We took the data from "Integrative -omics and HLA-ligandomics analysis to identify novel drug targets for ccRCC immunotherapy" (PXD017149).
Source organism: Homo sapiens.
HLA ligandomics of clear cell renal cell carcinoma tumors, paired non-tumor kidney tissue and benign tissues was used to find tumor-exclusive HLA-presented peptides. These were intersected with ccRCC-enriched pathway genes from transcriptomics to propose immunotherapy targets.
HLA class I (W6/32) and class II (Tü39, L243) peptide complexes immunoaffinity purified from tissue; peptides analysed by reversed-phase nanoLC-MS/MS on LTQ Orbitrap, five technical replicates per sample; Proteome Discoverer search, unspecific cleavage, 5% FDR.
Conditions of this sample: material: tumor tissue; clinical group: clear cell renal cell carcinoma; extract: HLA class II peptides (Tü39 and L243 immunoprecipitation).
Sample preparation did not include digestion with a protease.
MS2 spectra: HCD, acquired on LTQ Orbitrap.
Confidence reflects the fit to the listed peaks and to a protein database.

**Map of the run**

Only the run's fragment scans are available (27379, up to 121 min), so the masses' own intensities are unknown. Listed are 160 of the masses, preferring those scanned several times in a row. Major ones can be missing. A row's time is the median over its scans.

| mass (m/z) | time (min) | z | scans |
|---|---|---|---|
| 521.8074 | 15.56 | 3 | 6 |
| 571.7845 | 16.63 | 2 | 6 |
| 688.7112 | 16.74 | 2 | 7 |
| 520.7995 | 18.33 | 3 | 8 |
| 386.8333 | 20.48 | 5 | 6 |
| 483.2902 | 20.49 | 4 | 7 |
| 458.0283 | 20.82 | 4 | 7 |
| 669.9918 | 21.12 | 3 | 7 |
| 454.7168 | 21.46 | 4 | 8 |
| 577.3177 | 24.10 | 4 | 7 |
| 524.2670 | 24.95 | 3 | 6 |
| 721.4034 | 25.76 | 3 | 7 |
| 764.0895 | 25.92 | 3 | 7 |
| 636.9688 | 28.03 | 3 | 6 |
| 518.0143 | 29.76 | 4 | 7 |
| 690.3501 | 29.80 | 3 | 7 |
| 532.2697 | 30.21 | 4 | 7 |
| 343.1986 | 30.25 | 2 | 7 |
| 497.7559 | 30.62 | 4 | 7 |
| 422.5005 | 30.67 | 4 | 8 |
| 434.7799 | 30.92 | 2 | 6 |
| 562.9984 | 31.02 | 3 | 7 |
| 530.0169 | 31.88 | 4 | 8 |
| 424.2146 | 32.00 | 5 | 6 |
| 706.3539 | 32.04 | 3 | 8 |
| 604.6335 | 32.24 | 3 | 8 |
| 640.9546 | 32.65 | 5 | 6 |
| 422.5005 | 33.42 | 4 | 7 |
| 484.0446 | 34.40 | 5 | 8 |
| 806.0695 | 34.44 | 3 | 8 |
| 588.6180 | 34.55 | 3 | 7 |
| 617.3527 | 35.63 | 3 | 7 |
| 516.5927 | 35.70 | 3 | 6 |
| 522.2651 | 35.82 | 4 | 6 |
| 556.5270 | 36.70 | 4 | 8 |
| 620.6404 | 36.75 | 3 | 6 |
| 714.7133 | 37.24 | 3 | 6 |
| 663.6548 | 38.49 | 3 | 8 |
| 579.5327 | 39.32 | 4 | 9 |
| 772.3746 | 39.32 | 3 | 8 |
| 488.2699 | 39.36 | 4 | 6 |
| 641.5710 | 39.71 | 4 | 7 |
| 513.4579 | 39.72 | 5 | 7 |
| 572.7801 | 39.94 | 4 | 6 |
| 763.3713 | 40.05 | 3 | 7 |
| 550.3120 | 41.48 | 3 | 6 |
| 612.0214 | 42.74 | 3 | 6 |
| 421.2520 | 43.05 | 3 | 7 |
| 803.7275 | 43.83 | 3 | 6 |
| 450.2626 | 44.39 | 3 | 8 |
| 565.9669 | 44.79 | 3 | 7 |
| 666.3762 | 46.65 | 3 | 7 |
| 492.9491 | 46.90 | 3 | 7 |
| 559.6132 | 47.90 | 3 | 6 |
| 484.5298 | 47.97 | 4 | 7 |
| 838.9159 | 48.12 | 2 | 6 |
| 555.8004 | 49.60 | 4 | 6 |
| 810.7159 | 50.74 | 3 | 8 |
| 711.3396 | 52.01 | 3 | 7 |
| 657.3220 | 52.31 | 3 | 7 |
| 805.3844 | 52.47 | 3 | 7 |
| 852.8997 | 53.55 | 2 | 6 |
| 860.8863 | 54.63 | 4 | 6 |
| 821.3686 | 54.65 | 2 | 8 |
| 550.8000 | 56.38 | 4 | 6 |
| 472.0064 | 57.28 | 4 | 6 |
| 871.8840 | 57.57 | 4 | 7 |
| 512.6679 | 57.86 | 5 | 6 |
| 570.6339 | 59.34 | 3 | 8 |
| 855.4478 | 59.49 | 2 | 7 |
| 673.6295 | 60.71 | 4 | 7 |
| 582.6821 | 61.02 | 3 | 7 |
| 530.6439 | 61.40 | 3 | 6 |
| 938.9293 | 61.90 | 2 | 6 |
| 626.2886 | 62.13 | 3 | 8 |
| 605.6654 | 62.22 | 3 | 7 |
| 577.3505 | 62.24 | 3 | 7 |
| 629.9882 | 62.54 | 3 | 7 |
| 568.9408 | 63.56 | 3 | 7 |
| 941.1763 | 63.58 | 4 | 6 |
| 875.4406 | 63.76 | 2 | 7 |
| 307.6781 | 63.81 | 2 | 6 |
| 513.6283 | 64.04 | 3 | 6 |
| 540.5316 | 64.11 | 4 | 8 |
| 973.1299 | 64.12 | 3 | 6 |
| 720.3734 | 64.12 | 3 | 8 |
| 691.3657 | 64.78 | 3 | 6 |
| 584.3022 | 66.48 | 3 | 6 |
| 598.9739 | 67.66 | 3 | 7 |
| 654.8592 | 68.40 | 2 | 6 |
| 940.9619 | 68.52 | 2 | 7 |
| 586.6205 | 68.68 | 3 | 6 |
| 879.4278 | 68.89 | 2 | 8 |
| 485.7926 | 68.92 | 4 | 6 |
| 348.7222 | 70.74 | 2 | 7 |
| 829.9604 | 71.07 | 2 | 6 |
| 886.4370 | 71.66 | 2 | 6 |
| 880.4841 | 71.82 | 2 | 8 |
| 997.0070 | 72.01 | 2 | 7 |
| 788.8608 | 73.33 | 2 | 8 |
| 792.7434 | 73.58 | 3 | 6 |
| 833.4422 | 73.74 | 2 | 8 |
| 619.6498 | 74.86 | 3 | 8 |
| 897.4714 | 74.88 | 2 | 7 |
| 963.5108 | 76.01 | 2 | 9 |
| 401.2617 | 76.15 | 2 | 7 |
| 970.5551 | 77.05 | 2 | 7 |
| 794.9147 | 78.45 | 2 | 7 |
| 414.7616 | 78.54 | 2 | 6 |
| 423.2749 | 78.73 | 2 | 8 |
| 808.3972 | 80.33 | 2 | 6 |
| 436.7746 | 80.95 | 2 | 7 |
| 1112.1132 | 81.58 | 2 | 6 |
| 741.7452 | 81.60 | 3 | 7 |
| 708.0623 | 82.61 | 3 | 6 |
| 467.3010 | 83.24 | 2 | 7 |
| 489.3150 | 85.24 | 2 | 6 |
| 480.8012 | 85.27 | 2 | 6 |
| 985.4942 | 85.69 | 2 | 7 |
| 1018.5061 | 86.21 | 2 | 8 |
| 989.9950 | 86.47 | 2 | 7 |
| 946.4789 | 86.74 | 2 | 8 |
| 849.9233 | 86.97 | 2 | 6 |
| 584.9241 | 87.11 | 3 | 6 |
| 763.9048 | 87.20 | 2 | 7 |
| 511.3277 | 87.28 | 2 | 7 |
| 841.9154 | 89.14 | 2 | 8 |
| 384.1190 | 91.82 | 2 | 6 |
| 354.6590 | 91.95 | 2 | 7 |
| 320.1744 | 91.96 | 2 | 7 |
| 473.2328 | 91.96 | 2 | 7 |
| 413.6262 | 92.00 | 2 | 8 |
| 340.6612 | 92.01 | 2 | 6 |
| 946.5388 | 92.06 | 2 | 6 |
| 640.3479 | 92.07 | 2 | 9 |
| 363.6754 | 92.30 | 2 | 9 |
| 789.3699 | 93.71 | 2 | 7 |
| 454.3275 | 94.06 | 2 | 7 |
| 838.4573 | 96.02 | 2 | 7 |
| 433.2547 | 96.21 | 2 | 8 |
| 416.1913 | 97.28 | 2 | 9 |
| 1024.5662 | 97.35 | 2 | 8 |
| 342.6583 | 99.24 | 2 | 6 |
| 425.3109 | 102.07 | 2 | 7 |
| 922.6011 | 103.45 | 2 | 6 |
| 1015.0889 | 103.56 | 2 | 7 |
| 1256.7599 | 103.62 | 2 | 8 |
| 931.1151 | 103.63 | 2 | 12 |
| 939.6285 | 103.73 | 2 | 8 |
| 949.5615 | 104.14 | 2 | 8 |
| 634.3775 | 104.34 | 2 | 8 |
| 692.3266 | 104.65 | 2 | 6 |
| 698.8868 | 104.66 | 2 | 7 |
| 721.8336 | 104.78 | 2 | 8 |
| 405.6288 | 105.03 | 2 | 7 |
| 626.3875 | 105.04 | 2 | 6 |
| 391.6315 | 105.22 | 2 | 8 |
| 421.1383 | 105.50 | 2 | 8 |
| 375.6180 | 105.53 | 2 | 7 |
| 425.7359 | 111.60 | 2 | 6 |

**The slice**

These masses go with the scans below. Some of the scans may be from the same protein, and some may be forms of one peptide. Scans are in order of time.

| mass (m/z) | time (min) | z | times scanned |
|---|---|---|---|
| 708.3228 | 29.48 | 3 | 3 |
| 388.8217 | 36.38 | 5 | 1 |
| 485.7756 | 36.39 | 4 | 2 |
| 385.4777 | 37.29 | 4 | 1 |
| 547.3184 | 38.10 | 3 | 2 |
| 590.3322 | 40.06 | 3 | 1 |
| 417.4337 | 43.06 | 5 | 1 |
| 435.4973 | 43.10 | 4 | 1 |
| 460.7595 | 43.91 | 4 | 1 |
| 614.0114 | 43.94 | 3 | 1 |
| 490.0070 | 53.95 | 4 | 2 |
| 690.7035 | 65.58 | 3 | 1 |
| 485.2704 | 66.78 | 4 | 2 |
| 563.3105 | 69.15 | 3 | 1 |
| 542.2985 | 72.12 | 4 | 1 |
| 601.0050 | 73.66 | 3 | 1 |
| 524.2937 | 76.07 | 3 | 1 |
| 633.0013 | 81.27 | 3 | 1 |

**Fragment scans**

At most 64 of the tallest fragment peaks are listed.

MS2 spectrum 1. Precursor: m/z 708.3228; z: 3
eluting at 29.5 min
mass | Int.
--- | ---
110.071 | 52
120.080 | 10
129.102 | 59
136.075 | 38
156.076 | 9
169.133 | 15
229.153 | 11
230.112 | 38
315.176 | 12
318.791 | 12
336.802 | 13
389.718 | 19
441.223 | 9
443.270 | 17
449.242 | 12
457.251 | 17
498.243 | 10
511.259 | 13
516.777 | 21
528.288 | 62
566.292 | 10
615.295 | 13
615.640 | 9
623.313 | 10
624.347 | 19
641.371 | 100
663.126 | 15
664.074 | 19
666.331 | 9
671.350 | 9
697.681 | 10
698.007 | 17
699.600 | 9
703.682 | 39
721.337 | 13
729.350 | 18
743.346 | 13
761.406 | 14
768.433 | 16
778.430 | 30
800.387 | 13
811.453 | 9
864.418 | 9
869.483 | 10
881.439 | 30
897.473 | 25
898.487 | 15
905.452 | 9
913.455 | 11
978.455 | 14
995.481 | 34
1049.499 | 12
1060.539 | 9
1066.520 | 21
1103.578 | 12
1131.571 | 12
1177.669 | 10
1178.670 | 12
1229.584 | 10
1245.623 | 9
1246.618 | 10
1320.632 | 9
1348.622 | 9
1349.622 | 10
Rank 1: unknown

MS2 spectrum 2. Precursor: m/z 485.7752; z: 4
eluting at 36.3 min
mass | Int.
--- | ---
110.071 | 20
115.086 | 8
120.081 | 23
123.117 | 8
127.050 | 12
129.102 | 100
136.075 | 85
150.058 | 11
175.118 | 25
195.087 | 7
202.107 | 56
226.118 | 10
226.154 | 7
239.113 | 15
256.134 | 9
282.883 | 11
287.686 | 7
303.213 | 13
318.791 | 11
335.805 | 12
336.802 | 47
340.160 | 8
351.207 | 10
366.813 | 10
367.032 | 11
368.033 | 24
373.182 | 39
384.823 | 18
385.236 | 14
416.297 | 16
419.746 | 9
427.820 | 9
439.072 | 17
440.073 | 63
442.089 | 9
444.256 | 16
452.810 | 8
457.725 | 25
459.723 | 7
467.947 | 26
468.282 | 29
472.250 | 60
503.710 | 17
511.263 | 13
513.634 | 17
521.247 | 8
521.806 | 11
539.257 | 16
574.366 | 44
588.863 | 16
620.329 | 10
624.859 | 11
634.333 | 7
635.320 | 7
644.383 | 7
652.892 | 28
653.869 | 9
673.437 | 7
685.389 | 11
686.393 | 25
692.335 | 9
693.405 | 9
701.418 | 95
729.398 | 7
Rank 1: GDKTHPQFRSIVSALKR
Confidence in the match: 0.99
Annotated peaks: {"175.118": "y1", "303.213": "y2", "416.297": "y3", "574.366": "y5", "287.686": "y5 2+", "673.437": "y6", "588.863": "y10 2+", "652.892": "y11 2+", "701.418": "y12 2+", "467.947": "y12 3+", "513.634": "y13 3+", "539.257": "b5", "634.333": "b11 2+", "644.383": "y11-NH3 2+", "521.247": "b5-H2O", "511.263": "a5", "729.398": "internal PQFRSI", "110.071": "H immonium", "120.081": "F immonium", "468.282": "y12 3+ 13C"}

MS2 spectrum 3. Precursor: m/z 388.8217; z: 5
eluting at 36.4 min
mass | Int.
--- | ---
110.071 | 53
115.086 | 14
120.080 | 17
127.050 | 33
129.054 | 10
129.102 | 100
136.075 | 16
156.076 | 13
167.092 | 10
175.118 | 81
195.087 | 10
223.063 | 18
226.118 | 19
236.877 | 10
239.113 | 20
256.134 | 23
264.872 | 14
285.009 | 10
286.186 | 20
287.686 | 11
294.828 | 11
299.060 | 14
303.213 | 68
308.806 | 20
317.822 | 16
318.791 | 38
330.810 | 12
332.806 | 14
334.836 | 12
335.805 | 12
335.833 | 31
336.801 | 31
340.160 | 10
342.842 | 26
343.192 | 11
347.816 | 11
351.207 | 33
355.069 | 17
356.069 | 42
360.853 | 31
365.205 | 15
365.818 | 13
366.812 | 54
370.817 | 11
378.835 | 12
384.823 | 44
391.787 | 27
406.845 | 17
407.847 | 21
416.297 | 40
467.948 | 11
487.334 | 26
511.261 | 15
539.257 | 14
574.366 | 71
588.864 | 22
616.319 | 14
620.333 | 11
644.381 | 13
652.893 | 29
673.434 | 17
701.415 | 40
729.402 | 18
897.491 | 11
The same neutral mass as scan 2, in a different charge state and at about the same time. Shared peaks include scan 2's y3, y5, y5 2+, y6, y10 2+, y11 2+, y12 2+ and y12 3+.
Rank 1: GDKTHPQFRSIVSALKR
Confidence in the match: 0.99
Annotated peaks: {"175.118": "y1", "303.213": "y2", "416.297": "y3", "487.334": "y4", "574.366": "y5", "287.686": "y5 2+", "673.434": "y6", "588.864": "y10 2+", "652.893": "y11 2+", "701.415": "y12 2+", "467.948": "y12 3+", "539.257": "b5", "286.186": "y2-NH3", "644.381": "y11-NH3 2+", "511.261": "a5", "616.319": "internal PQFRS", "729.402": "internal PQFRSI", "110.071": "H immonium", "120.080": "F immonium"}

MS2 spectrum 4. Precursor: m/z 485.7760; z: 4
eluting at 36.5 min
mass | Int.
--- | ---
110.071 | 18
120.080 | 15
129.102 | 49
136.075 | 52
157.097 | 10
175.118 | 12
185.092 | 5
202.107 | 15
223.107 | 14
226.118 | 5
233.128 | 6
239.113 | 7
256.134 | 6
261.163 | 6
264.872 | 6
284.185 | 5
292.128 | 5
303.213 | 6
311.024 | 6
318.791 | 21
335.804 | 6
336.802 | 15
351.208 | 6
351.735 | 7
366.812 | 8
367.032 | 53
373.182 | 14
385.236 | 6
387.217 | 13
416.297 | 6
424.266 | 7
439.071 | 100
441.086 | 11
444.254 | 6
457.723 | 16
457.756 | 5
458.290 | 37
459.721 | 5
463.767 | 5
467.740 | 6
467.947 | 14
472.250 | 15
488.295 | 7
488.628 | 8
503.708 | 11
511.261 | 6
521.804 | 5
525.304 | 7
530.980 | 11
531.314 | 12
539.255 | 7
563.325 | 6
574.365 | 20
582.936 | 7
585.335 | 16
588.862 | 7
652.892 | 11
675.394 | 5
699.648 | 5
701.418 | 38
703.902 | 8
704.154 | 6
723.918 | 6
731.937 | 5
Same neutral mass as scan 3, in a different charge state and at about the same time. Shared peaks include that scan's y1, y2, y3, y5, y10 2+, y11 2+, y12 2+ and y12 3+.
Rank 1: GDKTHPQFRSIVSALKR
Confidence in the match: 0.90
Annotated peaks: {"175.118": "y1", "303.213": "y2", "416.297": "y3", "574.365": "y5", "588.862": "y10 2+", "652.892": "y11 2+", "701.418": "y12 2+", "467.947": "y12 3+", "539.255": "b5", "511.261": "a5", "110.071": "H immonium", "120.080": "F immonium"}

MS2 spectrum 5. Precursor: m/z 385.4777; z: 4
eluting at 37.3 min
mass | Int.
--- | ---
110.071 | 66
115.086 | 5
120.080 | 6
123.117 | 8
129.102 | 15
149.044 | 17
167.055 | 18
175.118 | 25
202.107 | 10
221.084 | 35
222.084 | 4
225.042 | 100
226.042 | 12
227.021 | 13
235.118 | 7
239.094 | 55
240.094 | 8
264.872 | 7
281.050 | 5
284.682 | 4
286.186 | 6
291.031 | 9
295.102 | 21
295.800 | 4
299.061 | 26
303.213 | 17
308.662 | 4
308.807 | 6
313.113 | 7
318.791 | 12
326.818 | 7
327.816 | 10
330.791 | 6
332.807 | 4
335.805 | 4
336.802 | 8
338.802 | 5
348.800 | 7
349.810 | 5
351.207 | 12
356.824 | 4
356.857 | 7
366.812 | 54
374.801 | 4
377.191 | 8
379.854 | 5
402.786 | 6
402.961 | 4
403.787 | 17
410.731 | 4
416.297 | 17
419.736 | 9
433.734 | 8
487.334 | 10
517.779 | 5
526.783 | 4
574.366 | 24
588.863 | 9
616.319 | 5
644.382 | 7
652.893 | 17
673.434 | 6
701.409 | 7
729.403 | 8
Relative to scan 2, this peptide measures about 401.19 Da lighter. Recurring here: scan 2's y1, y2, y3, y5, y6, y10 2+ and y11 2+. Shifted by that mass, divided by the ion's charge: that scan's b11 2+ to 433.734 (b7 2+ here).
Rank 1: HPQFRSIVSALKR
Confidence in the match: 0.99
Annotated peaks: {"175.118": "y1", "303.213": "y2", "416.297": "y3", "487.334": "y4", "574.366": "y5", "673.434": "y6", "588.863": "y10 2+", "652.893": "y11 2+", "235.118": "b2", "377.191": "b6 2+", "433.734": "b7 2+", "526.783": "b9 2+", "286.186": "y2-NH3", "644.382": "y11-NH3 2+", "517.779": "b9-H2O 2+", "616.319": "internal PQFRS", "729.403": "internal PQFRSI", "110.071": "H immonium", "120.080": "F immonium"}

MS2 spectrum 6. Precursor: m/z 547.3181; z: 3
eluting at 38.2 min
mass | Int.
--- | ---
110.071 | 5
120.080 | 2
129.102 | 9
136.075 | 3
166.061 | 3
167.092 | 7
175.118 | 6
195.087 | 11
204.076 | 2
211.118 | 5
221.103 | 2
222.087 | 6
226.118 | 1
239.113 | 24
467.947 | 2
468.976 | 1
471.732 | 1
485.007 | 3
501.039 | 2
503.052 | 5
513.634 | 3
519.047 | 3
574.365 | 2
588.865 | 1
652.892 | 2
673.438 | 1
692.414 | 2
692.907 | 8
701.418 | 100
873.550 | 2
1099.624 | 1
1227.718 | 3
Against scan 5, this peptide measures about 101.05 Da heavier. Recurring here: scan 5's y1, y5, y6, y10 2+ and y11 2+.
Rank 1: THPQFRSIVSALKR
Confidence in the match: 0.99
Annotated peaks: {"175.118": "y1", "574.365": "y5", "673.438": "y6", "873.550": "y8", "588.865": "y10 2+", "652.892": "y11 2+", "701.418": "y12 2+", "467.947": "y12 3+", "513.634": "y13 3+", "239.113": "b2", "692.414": "y12-H2O 2+", "692.907": "y12-NH3 2+", "221.103": "b2-H2O", "211.118": "a2", "226.118": "internal PQ", "110.071": "H immonium", "120.080": "F immonium"}

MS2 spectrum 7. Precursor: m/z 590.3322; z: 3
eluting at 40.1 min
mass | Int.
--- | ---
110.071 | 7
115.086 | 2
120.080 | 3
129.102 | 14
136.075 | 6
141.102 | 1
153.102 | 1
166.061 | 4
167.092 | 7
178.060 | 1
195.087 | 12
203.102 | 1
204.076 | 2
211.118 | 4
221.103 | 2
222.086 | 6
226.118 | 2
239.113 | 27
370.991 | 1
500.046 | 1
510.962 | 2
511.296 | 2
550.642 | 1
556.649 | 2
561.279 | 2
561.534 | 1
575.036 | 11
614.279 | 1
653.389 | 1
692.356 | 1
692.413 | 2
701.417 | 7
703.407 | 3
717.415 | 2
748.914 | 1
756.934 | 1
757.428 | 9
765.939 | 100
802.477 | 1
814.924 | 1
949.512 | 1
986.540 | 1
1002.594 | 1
Relative to scan 6, the neutral mass is about 129.04 Da heavier. The peaks in common include that scan's b2. Moved by the same mass, divided by the ion's charge: scan 6's y5 to 703.407 (y6 here), y6 to 802.477 (y7 here), y8 to 1002.594 (y9 here), y10 2+ to 653.389 (y11 2+ here), y11 2+ to 717.415 (y12 2+ here).
Rank 1: THPQFRSIVSALKRE
Confidence in the match: 0.90
Annotated peaks: {"703.407": "y6", "802.477": "y7", "1002.594": "y9", "653.389": "y11 2+", "717.415": "y12 2+", "765.939": "y13 2+", "510.962": "y13 3+", "556.649": "y14 3+", "239.113": "b2", "756.934": "y13-H2O 2+", "757.428": "y13-NH3 2+", "221.103": "b2-H2O", "211.118": "a2", "226.118": "internal PQ", "110.071": "H immonium", "120.080": "F immonium", "511.296": "y13 3+ 13C"}

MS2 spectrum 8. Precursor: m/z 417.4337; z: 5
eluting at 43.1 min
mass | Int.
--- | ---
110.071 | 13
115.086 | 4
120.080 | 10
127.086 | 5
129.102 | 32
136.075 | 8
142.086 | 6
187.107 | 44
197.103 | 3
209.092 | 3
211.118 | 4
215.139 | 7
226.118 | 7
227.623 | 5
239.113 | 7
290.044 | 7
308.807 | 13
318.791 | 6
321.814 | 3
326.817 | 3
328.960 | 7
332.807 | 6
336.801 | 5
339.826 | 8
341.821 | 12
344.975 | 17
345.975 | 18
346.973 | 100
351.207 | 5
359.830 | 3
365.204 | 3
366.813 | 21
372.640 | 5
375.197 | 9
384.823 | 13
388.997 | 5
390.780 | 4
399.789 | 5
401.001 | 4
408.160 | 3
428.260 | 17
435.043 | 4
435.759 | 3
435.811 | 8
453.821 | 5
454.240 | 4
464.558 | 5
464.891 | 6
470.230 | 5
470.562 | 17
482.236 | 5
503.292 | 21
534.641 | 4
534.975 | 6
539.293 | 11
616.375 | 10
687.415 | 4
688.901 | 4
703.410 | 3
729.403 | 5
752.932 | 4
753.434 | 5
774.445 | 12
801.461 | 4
Rank 1: DKTHPQFRSIVSALKREA
Confidence in the match: 0.90
Annotated peaks: {"375.197": "y3", "503.292": "y4", "616.375": "y5", "687.415": "y6", "774.445": "y7", "688.901": "y12 2+", "752.932": "y13 2+", "801.461": "y14 2+", "534.641": "y14 3+", "482.236": "b4", "428.260": "y8-H2O 2+", "226.118": "b2-H2O", "454.240": "a4", "729.403": "internal PQFRSI", "110.071": "H immonium", "120.080": "F immonium", "534.975": "y14 3+ 13C", "753.434": "y13 2+ 13C"}

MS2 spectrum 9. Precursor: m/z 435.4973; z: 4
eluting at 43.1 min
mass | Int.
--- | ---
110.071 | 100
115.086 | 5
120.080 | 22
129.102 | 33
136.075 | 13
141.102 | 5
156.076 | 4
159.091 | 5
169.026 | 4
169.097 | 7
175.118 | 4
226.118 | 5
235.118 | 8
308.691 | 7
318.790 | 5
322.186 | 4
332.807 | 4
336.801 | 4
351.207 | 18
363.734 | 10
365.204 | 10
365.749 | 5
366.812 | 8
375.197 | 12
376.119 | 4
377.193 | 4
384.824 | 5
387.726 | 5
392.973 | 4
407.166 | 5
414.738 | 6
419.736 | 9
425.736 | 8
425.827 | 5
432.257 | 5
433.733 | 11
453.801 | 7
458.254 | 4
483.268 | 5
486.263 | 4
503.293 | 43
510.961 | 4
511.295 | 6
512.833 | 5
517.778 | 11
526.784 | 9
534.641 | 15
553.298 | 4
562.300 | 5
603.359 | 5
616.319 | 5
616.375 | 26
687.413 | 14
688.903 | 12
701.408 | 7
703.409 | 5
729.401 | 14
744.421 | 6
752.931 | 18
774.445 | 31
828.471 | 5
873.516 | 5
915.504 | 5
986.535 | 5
Against scan 5, this peptide measures about 200.08 Da heavier. Shared peaks include scan 5's b2, b6 2+, b7 2+ and b9 2+. Moved by the same mass: scan 5's y1 to 375.197 (y3 here), y2 to 503.293 (y4 here), y3 to 616.375 (y5 here), y4 to 687.413 (y6 here), y5 to 774.445 (y7 here).
Rank 1: HPQFRSIVSALKREA
Confidence in the match: 0.99
Annotated peaks: {"375.197": "y3", "503.293": "y4", "616.375": "y5", "308.691": "y5 2+", "687.413": "y6", "774.445": "y7", "387.726": "y7 2+", "873.516": "y8", "688.903": "y12 2+", "752.931": "y13 2+", "534.641": "y14 3+", "235.118": "b2", "377.193": "b6 2+", "433.733": "b7 2+", "483.268": "b8 2+", "526.784": "b9 2+", "562.300": "b10 2+", "486.263": "y4-NH3", "744.421": "y13-NH3 2+", "517.778": "b9-H2O 2+", "553.298": "b10-H2O 2+", "226.118": "internal PQ", "616.319": "internal PQFRS", "729.401": "internal PQFRSI", "110.071": "H immonium", "120.080": "F immonium"}

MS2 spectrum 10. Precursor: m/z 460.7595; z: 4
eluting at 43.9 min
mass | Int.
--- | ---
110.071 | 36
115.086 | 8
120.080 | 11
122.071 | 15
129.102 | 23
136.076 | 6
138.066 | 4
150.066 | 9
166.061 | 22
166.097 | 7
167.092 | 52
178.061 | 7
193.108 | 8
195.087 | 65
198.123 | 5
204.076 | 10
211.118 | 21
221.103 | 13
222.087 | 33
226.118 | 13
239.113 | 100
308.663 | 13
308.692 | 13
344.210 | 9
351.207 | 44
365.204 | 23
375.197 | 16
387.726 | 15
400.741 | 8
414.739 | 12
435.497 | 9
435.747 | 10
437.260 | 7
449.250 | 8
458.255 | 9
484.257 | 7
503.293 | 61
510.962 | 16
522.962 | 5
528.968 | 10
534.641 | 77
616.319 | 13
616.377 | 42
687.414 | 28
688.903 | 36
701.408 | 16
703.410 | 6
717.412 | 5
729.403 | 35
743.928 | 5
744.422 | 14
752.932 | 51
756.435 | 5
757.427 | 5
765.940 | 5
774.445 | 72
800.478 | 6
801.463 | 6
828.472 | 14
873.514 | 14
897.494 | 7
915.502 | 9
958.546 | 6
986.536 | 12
Against scan 7, the neutral mass is about 71.03 Da heavier. Recurring here: scan 7's b2. Shifted by that mass, divided by the ion's charge: scan 7's y6 to 774.445 (y7 here), y7 to 873.514 (y8 here), y11 2+ to 688.903 (y12 2+ here), y12 2+ to 752.932 (y13 2+ here), y13 2+ to 801.463 (y14 2+ here).
Rank 1: THPQFRSIVSALKREA
Confidence in the match: 0.99
Annotated peaks: {"375.197": "y3", "503.293": "y4", "616.377": "y5", "308.692": "y5 2+", "687.414": "y6", "344.210": "y6 2+", "774.445": "y7", "387.726": "y7 2+", "873.514": "y8", "437.260": "y8 2+", "688.903": "y12 2+", "752.932": "y13 2+", "801.463": "y14 2+", "534.641": "y14 3+", "435.497": "y15 4+", "239.113": "b2", "484.257": "b8 2+", "756.435": "y7-H2O", "743.928": "y13-H2O 2+", "744.422": "y13-NH3 2+", "221.103": "b2-H2O", "211.118": "a2", "198.123": "internal PQ-CO", "226.118": "internal PQ", "616.319": "internal PQFRS", "729.403": "internal PQFRSI", "110.071": "H immonium", "120.080": "F immonium", "435.747": "y15 4+ 13C"}

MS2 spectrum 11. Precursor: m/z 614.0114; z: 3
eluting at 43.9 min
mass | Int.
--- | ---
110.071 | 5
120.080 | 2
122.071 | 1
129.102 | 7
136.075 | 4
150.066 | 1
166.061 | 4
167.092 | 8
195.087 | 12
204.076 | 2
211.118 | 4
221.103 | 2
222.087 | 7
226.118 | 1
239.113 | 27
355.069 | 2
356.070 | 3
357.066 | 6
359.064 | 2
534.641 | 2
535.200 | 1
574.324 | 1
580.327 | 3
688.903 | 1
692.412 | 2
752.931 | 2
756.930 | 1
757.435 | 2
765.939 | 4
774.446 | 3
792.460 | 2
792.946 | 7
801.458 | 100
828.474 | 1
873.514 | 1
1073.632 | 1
Same neutral mass as scan 10, in a different charge state and at about the same time. Shared peaks include that scan's b2, y7, y8, y12 2+, y13 2+, y14 2+ and y14 3+.
Rank 1: THPQFRSIVSALKREA
Confidence in the match: 0.90
Annotated peaks: {"774.446": "y7", "873.514": "y8", "1073.632": "y10", "688.903": "y12 2+", "752.931": "y13 2+", "801.458": "y14 2+", "534.641": "y14 3+", "580.327": "y15 3+", "239.113": "b2", "792.460": "y14-H2O 2+", "792.946": "y14-NH3 2+", "221.103": "b2-H2O", "211.118": "a2", "226.118": "internal PQ", "110.071": "H immonium", "120.080": "F immonium"}

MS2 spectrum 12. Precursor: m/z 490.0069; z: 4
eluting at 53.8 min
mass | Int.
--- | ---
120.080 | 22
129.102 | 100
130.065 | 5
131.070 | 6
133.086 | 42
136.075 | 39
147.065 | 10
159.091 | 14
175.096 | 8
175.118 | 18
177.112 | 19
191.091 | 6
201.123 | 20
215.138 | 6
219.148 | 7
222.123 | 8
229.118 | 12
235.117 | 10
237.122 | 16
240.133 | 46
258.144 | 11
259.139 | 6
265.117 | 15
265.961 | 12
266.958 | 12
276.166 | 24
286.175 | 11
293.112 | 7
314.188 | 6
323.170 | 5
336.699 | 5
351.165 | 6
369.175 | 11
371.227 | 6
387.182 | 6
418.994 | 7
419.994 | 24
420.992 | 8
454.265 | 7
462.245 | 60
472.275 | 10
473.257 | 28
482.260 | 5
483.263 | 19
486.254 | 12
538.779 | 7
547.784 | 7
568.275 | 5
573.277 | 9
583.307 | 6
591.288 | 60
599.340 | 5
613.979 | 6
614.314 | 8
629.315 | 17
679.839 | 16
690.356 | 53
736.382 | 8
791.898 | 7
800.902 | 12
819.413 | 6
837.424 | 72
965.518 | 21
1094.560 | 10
Rank 1: VEKELTYEKFVEWTR
Confidence in the match: 0.99
Annotated peaks: {"175.118": "y1", "276.166": "y2", "462.245": "y3", "591.288": "y4", "690.356": "y5", "837.424": "y6", "965.518": "y7", "483.263": "y7 2+", "1094.560": "y8", "547.784": "y8 2+", "629.315": "y9 2+", "679.839": "y10 2+", "736.382": "y11 2+", "800.902": "y12 2+", "229.118": "b2", "486.254": "b4", "599.340": "b5", "259.139": "y2-NH3", "573.277": "y4-H2O", "819.413": "y6-H2O", "538.779": "y8-H2O 2+", "791.898": "y12-H2O 2+", "235.117": "b4-NH3 2+", "201.123": "a2", "215.138": "internal LT", "237.122": "internal TY-CO", "240.133": "internal EK-H2O", "258.144": "internal EK", "265.117": "internal TY", "293.112": "internal YE", "371.227": "internal KEL", "472.275": "internal KELT", "568.275": "internal YEKF", "120.080": "F immonium", "136.075": "Y immonium", "159.091": "W immonium"}

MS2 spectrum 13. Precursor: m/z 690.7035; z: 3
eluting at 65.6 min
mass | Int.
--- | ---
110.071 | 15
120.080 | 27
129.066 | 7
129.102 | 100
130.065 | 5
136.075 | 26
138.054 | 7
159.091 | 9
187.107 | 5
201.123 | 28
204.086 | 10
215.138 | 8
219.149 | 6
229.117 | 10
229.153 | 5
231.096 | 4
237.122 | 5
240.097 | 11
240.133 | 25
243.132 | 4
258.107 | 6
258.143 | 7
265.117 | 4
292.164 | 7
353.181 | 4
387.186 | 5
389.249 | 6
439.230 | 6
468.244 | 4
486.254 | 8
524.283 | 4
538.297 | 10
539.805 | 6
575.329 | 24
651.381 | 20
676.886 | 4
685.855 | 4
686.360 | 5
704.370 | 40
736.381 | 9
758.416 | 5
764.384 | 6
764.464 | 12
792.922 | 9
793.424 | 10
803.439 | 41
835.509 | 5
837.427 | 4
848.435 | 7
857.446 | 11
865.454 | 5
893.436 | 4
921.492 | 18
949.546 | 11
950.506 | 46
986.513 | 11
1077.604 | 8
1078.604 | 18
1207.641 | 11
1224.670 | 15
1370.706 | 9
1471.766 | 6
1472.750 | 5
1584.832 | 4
Relative to scan 12, the neutral mass is about 113.09 Da heavier. Recurring here: scan 12's b2 and b4. Shifted by that mass: scan 12's y2 to 389.249 (y3 here), y3 to 575.329 (y4 here), y4 to 704.370 (y5 here), y5 to 803.439 (y6 here), y6 to 950.506 (y7 here).
Rank 1: VEKELTYEKFVEWTRL
Confidence in the match: 0.99
Annotated peaks: {"389.249": "y3", "575.329": "y4", "704.370": "y5", "803.439": "y6", "950.506": "y7", "1078.604": "y8", "539.805": "y8 2+", "1207.641": "y9", "1370.706": "y10", "685.855": "y10 2+", "1471.766": "y11", "736.381": "y11 2+", "1584.832": "y12", "792.922": "y12 2+", "857.446": "y13 2+", "921.492": "y14 2+", "229.117": "b2", "486.254": "b4", "686.360": "y5-H2O", "848.435": "y13-H2O 2+", "468.244": "b4-H2O", "201.123": "a2", "215.138": "internal LT", "237.122": "internal TY-CO", "240.133": "internal EK-H2O", "243.132": "internal EL", "258.143": "internal EK", "265.117": "internal TY", "387.186": "internal EKE", "120.080": "F immonium", "136.075": "Y immonium", "159.091": "W immonium", "793.424": "y12 2+ 13C"}
Probably co-isolated: EQLGEYKFQNALLVRYT, 3+, precursor 691.37. Ions: b2 258.107, y3 439.230, y4 538.297, y5 651.381, y6 764.464, y8 949.546, y9 1077.604, y10 1224.670

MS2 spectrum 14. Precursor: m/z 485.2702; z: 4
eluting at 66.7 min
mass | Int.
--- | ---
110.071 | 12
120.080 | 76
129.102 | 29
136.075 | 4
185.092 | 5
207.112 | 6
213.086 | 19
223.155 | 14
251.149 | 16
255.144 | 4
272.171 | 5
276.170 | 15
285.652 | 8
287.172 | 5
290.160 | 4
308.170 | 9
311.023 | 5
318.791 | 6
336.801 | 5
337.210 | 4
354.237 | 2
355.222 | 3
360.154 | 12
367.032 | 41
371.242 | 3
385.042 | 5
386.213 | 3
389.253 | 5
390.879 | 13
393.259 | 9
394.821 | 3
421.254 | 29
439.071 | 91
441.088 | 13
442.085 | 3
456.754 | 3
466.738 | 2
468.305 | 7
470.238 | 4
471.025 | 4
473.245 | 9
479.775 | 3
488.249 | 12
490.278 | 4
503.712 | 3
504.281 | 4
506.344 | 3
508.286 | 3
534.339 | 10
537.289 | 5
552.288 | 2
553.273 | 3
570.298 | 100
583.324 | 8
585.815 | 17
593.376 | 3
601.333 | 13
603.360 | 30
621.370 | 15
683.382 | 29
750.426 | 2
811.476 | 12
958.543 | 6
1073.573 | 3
Rank 1: HIGIISFPDFKIPSNPR
Confidence in the match: 0.99
Annotated peaks: {"272.171": "y2", "386.213": "y3", "473.245": "y4", "570.298": "y5", "285.652": "y5 2+", "683.382": "y6", "811.476": "y7", "958.543": "y8", "479.775": "y8 2+", "1073.573": "y9", "537.289": "y9 2+", "585.815": "y10 2+", "390.879": "y10 3+", "251.149": "b2", "308.170": "b3", "421.254": "b4", "534.339": "b5", "621.370": "b6", "255.144": "y2-NH3", "552.288": "y5-H2O", "553.273": "y5-NH3", "290.160": "b3-H2O", "603.360": "b6-H2O", "750.426": "b7-H2O", "223.155": "a2", "393.259": "a4", "506.344": "a5", "593.376": "a6", "185.092": "internal PS", "213.086": "internal PD", "276.170": "internal FK", "360.154": "internal FPD", "389.253": "internal FKI", "488.249": "internal PDFK", "504.281": "internal DFKI", "601.333": "internal PDFKI", "110.071": "H immonium", "120.080": "F immonium"}

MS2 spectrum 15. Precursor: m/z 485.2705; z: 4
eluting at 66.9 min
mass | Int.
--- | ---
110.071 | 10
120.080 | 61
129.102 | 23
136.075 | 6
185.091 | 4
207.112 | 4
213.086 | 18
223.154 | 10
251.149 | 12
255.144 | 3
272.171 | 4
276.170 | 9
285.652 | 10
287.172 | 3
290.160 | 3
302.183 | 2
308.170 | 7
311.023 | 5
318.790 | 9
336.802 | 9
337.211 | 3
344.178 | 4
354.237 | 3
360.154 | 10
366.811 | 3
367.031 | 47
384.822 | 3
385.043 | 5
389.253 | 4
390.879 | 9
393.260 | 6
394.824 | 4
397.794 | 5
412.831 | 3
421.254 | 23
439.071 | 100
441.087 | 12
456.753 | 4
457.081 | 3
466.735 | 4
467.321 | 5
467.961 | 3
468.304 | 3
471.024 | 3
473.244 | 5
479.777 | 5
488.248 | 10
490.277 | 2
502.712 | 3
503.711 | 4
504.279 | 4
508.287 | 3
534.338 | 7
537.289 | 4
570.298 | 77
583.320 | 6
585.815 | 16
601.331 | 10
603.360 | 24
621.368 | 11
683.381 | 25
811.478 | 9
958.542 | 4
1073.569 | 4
The same precursor as scan 14 and at about the same time. Shared peaks include scan 14's y6, y7, y8, y8 2+, y9, y9 2+, y10 2+ and y10 3+.
Rank 1: HIGIISFPDFKIPSNPR
Confidence in the match: 0.99
Annotated peaks: {"272.171": "y2", "473.244": "y4", "570.298": "y5", "285.652": "y5 2+", "683.381": "y6", "811.478": "y7", "958.542": "y8", "479.777": "y8 2+", "1073.569": "y9", "537.289": "y9 2+", "585.815": "y10 2+", "390.879": "y10 3+", "251.149": "b2", "308.170": "b3", "421.254": "b4", "534.338": "b5", "621.368": "b6", "255.144": "y2-NH3", "290.160": "b3-H2O", "603.360": "b6-H2O", "302.183": "b6-H2O 2+", "223.154": "a2", "393.260": "a4", "185.091": "internal PS", "213.086": "internal PD", "276.170": "internal FK", "360.154": "internal FPD", "389.253": "internal FKI", "488.248": "internal PDFK", "504.279": "internal DFKI", "601.331": "internal PDFKI", "110.071": "H immonium", "120.080": "F immonium"}

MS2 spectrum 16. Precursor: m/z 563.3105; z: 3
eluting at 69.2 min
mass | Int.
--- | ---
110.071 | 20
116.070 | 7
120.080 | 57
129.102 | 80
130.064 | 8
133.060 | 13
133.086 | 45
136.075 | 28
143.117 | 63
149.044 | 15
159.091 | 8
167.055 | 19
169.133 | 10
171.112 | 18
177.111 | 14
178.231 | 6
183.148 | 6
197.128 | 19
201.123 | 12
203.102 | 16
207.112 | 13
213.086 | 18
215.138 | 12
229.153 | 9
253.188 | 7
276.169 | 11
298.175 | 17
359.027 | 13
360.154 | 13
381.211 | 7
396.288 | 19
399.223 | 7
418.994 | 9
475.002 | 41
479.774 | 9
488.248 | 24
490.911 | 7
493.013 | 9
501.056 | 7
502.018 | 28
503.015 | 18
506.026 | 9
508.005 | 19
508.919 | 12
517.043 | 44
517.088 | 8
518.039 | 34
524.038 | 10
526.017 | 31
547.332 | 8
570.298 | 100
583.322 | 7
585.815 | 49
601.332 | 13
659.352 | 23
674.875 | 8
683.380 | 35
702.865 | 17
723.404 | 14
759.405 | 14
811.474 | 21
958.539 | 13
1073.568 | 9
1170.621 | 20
Compared with scan 14, this peptide measures about 250.14 Da lighter. Recurring here: scan 14's y5, y6, y7, y8, y8 2+, y9 and y10 2+. Shifted by that mass: scan 14's b4 to 171.112 (b2 here).
Rank 1: GIISFPDFKIPSNPR
Confidence in the match: 0.99
Annotated peaks: {"570.298": "y5", "683.380": "y6", "811.474": "y7", "958.539": "y8", "479.774": "y8 2+", "1073.568": "y9", "1170.621": "y10", "585.815": "y10 2+", "659.352": "y11 2+", "702.865": "y12 2+", "759.405": "y13 2+", "171.112": "b2", "143.117": "a2", "298.175": "internal IPS", "360.154": "internal FPD", "488.248": "internal PDFK", "601.332": "internal PDFKI", "120.080": "F immonium"}

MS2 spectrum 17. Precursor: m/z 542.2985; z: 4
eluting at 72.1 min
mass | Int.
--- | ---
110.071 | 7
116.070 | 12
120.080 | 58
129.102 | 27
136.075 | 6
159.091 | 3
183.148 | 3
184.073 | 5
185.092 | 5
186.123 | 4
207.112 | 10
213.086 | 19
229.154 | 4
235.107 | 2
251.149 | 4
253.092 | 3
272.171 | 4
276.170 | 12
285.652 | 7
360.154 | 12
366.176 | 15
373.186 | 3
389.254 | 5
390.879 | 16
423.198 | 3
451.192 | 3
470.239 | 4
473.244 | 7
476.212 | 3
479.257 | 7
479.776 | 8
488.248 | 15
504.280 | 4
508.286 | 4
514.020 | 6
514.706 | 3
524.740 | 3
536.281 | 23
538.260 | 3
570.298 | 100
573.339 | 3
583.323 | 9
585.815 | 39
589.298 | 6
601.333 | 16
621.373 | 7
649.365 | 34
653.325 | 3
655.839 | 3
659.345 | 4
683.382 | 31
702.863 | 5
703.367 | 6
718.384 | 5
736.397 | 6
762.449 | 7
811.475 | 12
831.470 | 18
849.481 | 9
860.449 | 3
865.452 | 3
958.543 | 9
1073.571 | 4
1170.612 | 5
Relative to scan 15, this peptide measures about 228.11 Da heavier. Shared peaks include scan 15's y5 2+, y6, y7, y8, y8 2+, y9, y10 2+ and y10 3+. Shifted by that mass: that scan's b2 to 479.257 (b4 here), b3 to 536.281 (b5 here), b4 to 649.365 (b6 here), b5 to 762.449 (b7 here), b6 to 849.481 (b8 here).
Rank 1: IDHIGIISFPDFKIPSNPR
Confidence in the match: 0.99
Annotated peaks: {"272.171": "y2", "473.244": "y4", "570.298": "y5", "285.652": "y5 2+", "683.382": "y6", "811.475": "y7", "958.543": "y8", "479.776": "y8 2+", "1073.571": "y9", "1170.612": "y10", "585.815": "y10 2+", "390.879": "y10 3+", "659.345": "y11 2+", "702.863": "y12 2+", "366.176": "b3", "479.257": "b4", "536.281": "b5", "649.365": "b6", "762.449": "b7", "849.481": "b8", "831.470": "b8-H2O", "508.286": "a5", "621.373": "a6", "185.092": "internal PS", "207.112": "internal SF-CO", "213.086": "internal PD", "235.107": "internal SF", "251.149": "internal HI", "253.092": "internal DH", "276.170": "internal FK", "360.154": "internal FPD", "389.254": "internal FKI", "423.198": "internal DHIG", "488.248": "internal PDFK", "504.280": "internal DFKI", "601.333": "internal PDFKI", "110.071": "H immonium", "120.080": "F immonium", "703.367": "y12 2+ 13C"}

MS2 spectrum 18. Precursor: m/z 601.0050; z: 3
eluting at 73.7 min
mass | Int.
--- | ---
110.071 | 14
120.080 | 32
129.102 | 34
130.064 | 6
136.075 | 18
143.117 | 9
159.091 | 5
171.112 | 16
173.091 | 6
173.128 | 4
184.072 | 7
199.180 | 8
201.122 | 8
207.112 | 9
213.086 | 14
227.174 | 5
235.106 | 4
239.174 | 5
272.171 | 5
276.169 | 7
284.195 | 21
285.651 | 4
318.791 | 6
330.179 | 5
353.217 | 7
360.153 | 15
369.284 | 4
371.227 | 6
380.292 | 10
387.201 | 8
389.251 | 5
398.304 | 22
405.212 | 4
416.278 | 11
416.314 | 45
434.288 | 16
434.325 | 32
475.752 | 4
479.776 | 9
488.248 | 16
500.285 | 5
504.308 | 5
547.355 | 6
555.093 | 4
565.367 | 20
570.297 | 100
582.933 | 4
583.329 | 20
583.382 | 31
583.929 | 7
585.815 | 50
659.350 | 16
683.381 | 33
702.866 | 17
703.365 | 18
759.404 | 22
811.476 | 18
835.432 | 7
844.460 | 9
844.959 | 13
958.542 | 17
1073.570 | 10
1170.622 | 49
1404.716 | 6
Relative to scan 16, the neutral mass is about 113.08 Da heavier. Recurring here: scan 16's y8, y8 2+, y9, y10, y10 2+, y11 2+, y12 2+ and y13 2+. Shifted by that mass: scan 16's b2 to 284.195 (b3 here).
Rank 1: IGIISFPDFKIPSNPR
Confidence in the match: 0.99
Annotated peaks: {"272.171": "y2", "570.297": "y5", "285.651": "y5 2+", "683.381": "y6", "811.476": "y7", "958.542": "y8", "479.776": "y8 2+", "1073.570": "y9", "1170.622": "y10", "585.815": "y10 2+", "659.350": "y11 2+", "1404.716": "y12", "702.866": "y12 2+", "759.404": "y13 2+", "844.460": "y15 2+", "171.112": "b2", "284.195": "b3", "143.117": "a2", "173.128": "internal IS-CO", "199.180": "internal II-CO", "201.122": "internal IS", "207.112": "internal SF-CO", "213.086": "internal PD", "227.174": "internal II", "235.106": "internal SF", "276.169": "internal FK", "360.153": "internal FPD", "371.227": "internal GIIS", "389.251": "internal FKI", "488.248": "internal PDFK", "120.080": "F immonium", "703.365": "y12 2+ 13C", "844.959": "y15 2+ 13C"}

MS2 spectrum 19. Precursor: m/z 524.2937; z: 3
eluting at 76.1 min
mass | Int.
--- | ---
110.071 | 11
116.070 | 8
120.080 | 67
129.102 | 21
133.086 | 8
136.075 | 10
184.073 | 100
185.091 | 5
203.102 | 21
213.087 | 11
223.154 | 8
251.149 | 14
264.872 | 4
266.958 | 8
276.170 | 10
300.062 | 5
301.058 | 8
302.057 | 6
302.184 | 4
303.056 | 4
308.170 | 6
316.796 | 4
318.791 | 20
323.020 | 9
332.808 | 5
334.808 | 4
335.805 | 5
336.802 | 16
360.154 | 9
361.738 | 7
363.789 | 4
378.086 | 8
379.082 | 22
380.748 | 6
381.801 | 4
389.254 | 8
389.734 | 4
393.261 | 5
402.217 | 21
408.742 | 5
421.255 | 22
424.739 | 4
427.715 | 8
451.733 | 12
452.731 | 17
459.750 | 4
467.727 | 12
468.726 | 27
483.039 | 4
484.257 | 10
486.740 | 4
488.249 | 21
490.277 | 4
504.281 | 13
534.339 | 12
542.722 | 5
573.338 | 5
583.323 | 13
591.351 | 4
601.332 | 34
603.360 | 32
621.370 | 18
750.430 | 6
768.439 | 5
Against scan 14, the neutral mass is about 367.19 Da lighter. Recurring here: scan 14's b2, b3, b4, b5 and b6. Moved by the same mass, divided by the ion's charge: that scan's y5 to 203.102 (y2 here), y8 to 591.351 (y5 here), y10 2+ to 402.217 (y7 2+ here).
Rank 1: HIGIISFPDFKIPS
Confidence in the match: 0.99
Annotated peaks: {"203.102": "y2", "591.351": "y5", "402.217": "y7 2+", "251.149": "b2", "308.170": "b3", "421.255": "b4", "534.339": "b5", "621.370": "b6", "768.439": "b7", "185.091": "y2-H2O", "573.338": "y5-H2O", "603.360": "b6-H2O", "302.184": "b6-H2O 2+", "750.430": "b7-H2O", "223.154": "a2", "393.261": "a4", "360.154": "internal FPD", "389.254": "internal FKI", "488.249": "internal PDFK", "504.281": "internal DFKI", "601.332": "internal PDFKI", "110.071": "H immonium", "120.080": "F immonium"}

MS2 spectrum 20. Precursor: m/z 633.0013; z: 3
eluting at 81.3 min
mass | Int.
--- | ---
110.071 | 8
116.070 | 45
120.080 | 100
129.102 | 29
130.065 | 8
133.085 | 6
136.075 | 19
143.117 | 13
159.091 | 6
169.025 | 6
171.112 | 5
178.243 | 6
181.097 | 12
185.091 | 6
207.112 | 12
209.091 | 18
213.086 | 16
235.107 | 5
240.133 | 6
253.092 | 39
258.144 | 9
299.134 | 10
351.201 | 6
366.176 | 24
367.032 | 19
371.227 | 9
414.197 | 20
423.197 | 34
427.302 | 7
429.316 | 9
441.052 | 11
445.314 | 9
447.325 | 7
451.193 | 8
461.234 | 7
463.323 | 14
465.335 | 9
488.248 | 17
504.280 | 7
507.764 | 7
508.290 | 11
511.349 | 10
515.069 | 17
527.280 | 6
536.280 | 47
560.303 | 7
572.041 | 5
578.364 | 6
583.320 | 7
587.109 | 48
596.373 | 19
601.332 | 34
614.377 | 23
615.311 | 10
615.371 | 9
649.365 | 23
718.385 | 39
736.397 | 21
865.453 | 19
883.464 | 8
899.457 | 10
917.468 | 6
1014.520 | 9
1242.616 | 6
Rank 1: DHIGIISFPDFKIPSNP
Confidence in the match: 0.99
Annotated peaks: {"116.070": "y1", "414.197": "y4", "527.280": "y5", "917.468": "y8", "1014.520": "y9", "507.764": "y9 2+", "253.092": "b2", "366.176": "b3", "423.197": "b4", "536.280": "b5", "649.365": "b6", "736.397": "b7", "883.464": "b8", "1242.616": "b11", "213.086": "y2-NH3", "299.134": "y3-H2O", "899.457": "y8-H2O", "718.385": "b7-H2O", "865.453": "b8-H2O", "143.117": "internal IG-CO", "171.112": "internal IG", "185.091": "internal PS", "207.112": "internal SF-CO", "235.107": "internal SF", "371.227": "internal GIIS", "488.248": "internal PDFK", "504.280": "internal DFKI", "601.332": "internal PDFKI", "110.071": "H immonium", "120.080": "F immonium"}

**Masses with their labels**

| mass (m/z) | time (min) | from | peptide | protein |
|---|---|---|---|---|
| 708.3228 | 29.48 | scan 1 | unassigned | - |
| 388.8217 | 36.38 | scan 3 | GDKTHPQFRSIVSALKR | C5 |
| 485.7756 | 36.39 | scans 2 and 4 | GDKTHPQFRSIVSALKR | C5 |
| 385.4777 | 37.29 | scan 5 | HPQFRSIVSALKR | C5 |
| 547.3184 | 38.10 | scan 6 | THPQFRSIVSALKR | C5 |
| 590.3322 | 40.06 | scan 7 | THPQFRSIVSALKRE | C5 |
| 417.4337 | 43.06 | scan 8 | DKTHPQFRSIVSALKREA | C5 |
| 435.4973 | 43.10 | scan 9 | HPQFRSIVSALKREA | C5 |
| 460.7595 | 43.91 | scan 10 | THPQFRSIVSALKREA | C5 |
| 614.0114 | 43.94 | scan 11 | THPQFRSIVSALKREA | C5 |
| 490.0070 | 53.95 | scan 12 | VEKELTYEKFVEWTR | SERPINB6 |
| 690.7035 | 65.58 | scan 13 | VEKELTYEKFVEWTRL | SERPINB6 |
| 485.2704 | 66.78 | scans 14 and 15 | HIGIISFPDFKIPSNPR | C5 |
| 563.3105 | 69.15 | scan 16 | GIISFPDFKIPSNPR | C5 |
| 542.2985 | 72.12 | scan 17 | IDHIGIISFPDFKIPSNPR | C5 |
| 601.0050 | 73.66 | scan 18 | IGIISFPDFKIPSNPR | C5 |
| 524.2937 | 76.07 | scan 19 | HIGIISFPDFKIPS | C5 |
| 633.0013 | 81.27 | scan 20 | DHIGIISFPDFKIPSNP | C5 |

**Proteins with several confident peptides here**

- Scans 2, 3, 4, 5, 6, 7, 8, 9, 10, 11, 14, 15, 16, 17, 18, 19 and 20: 13 peptides of Complement C5 (C5, P01031). These scans cover residues 177-195 and 1198-1216 of its 1676 residues.
- Scans 12 and 13: 2 peptides of Serpin B6 (SERPINB6, P35237). These scans cover residues 244-259 of its 376 residues.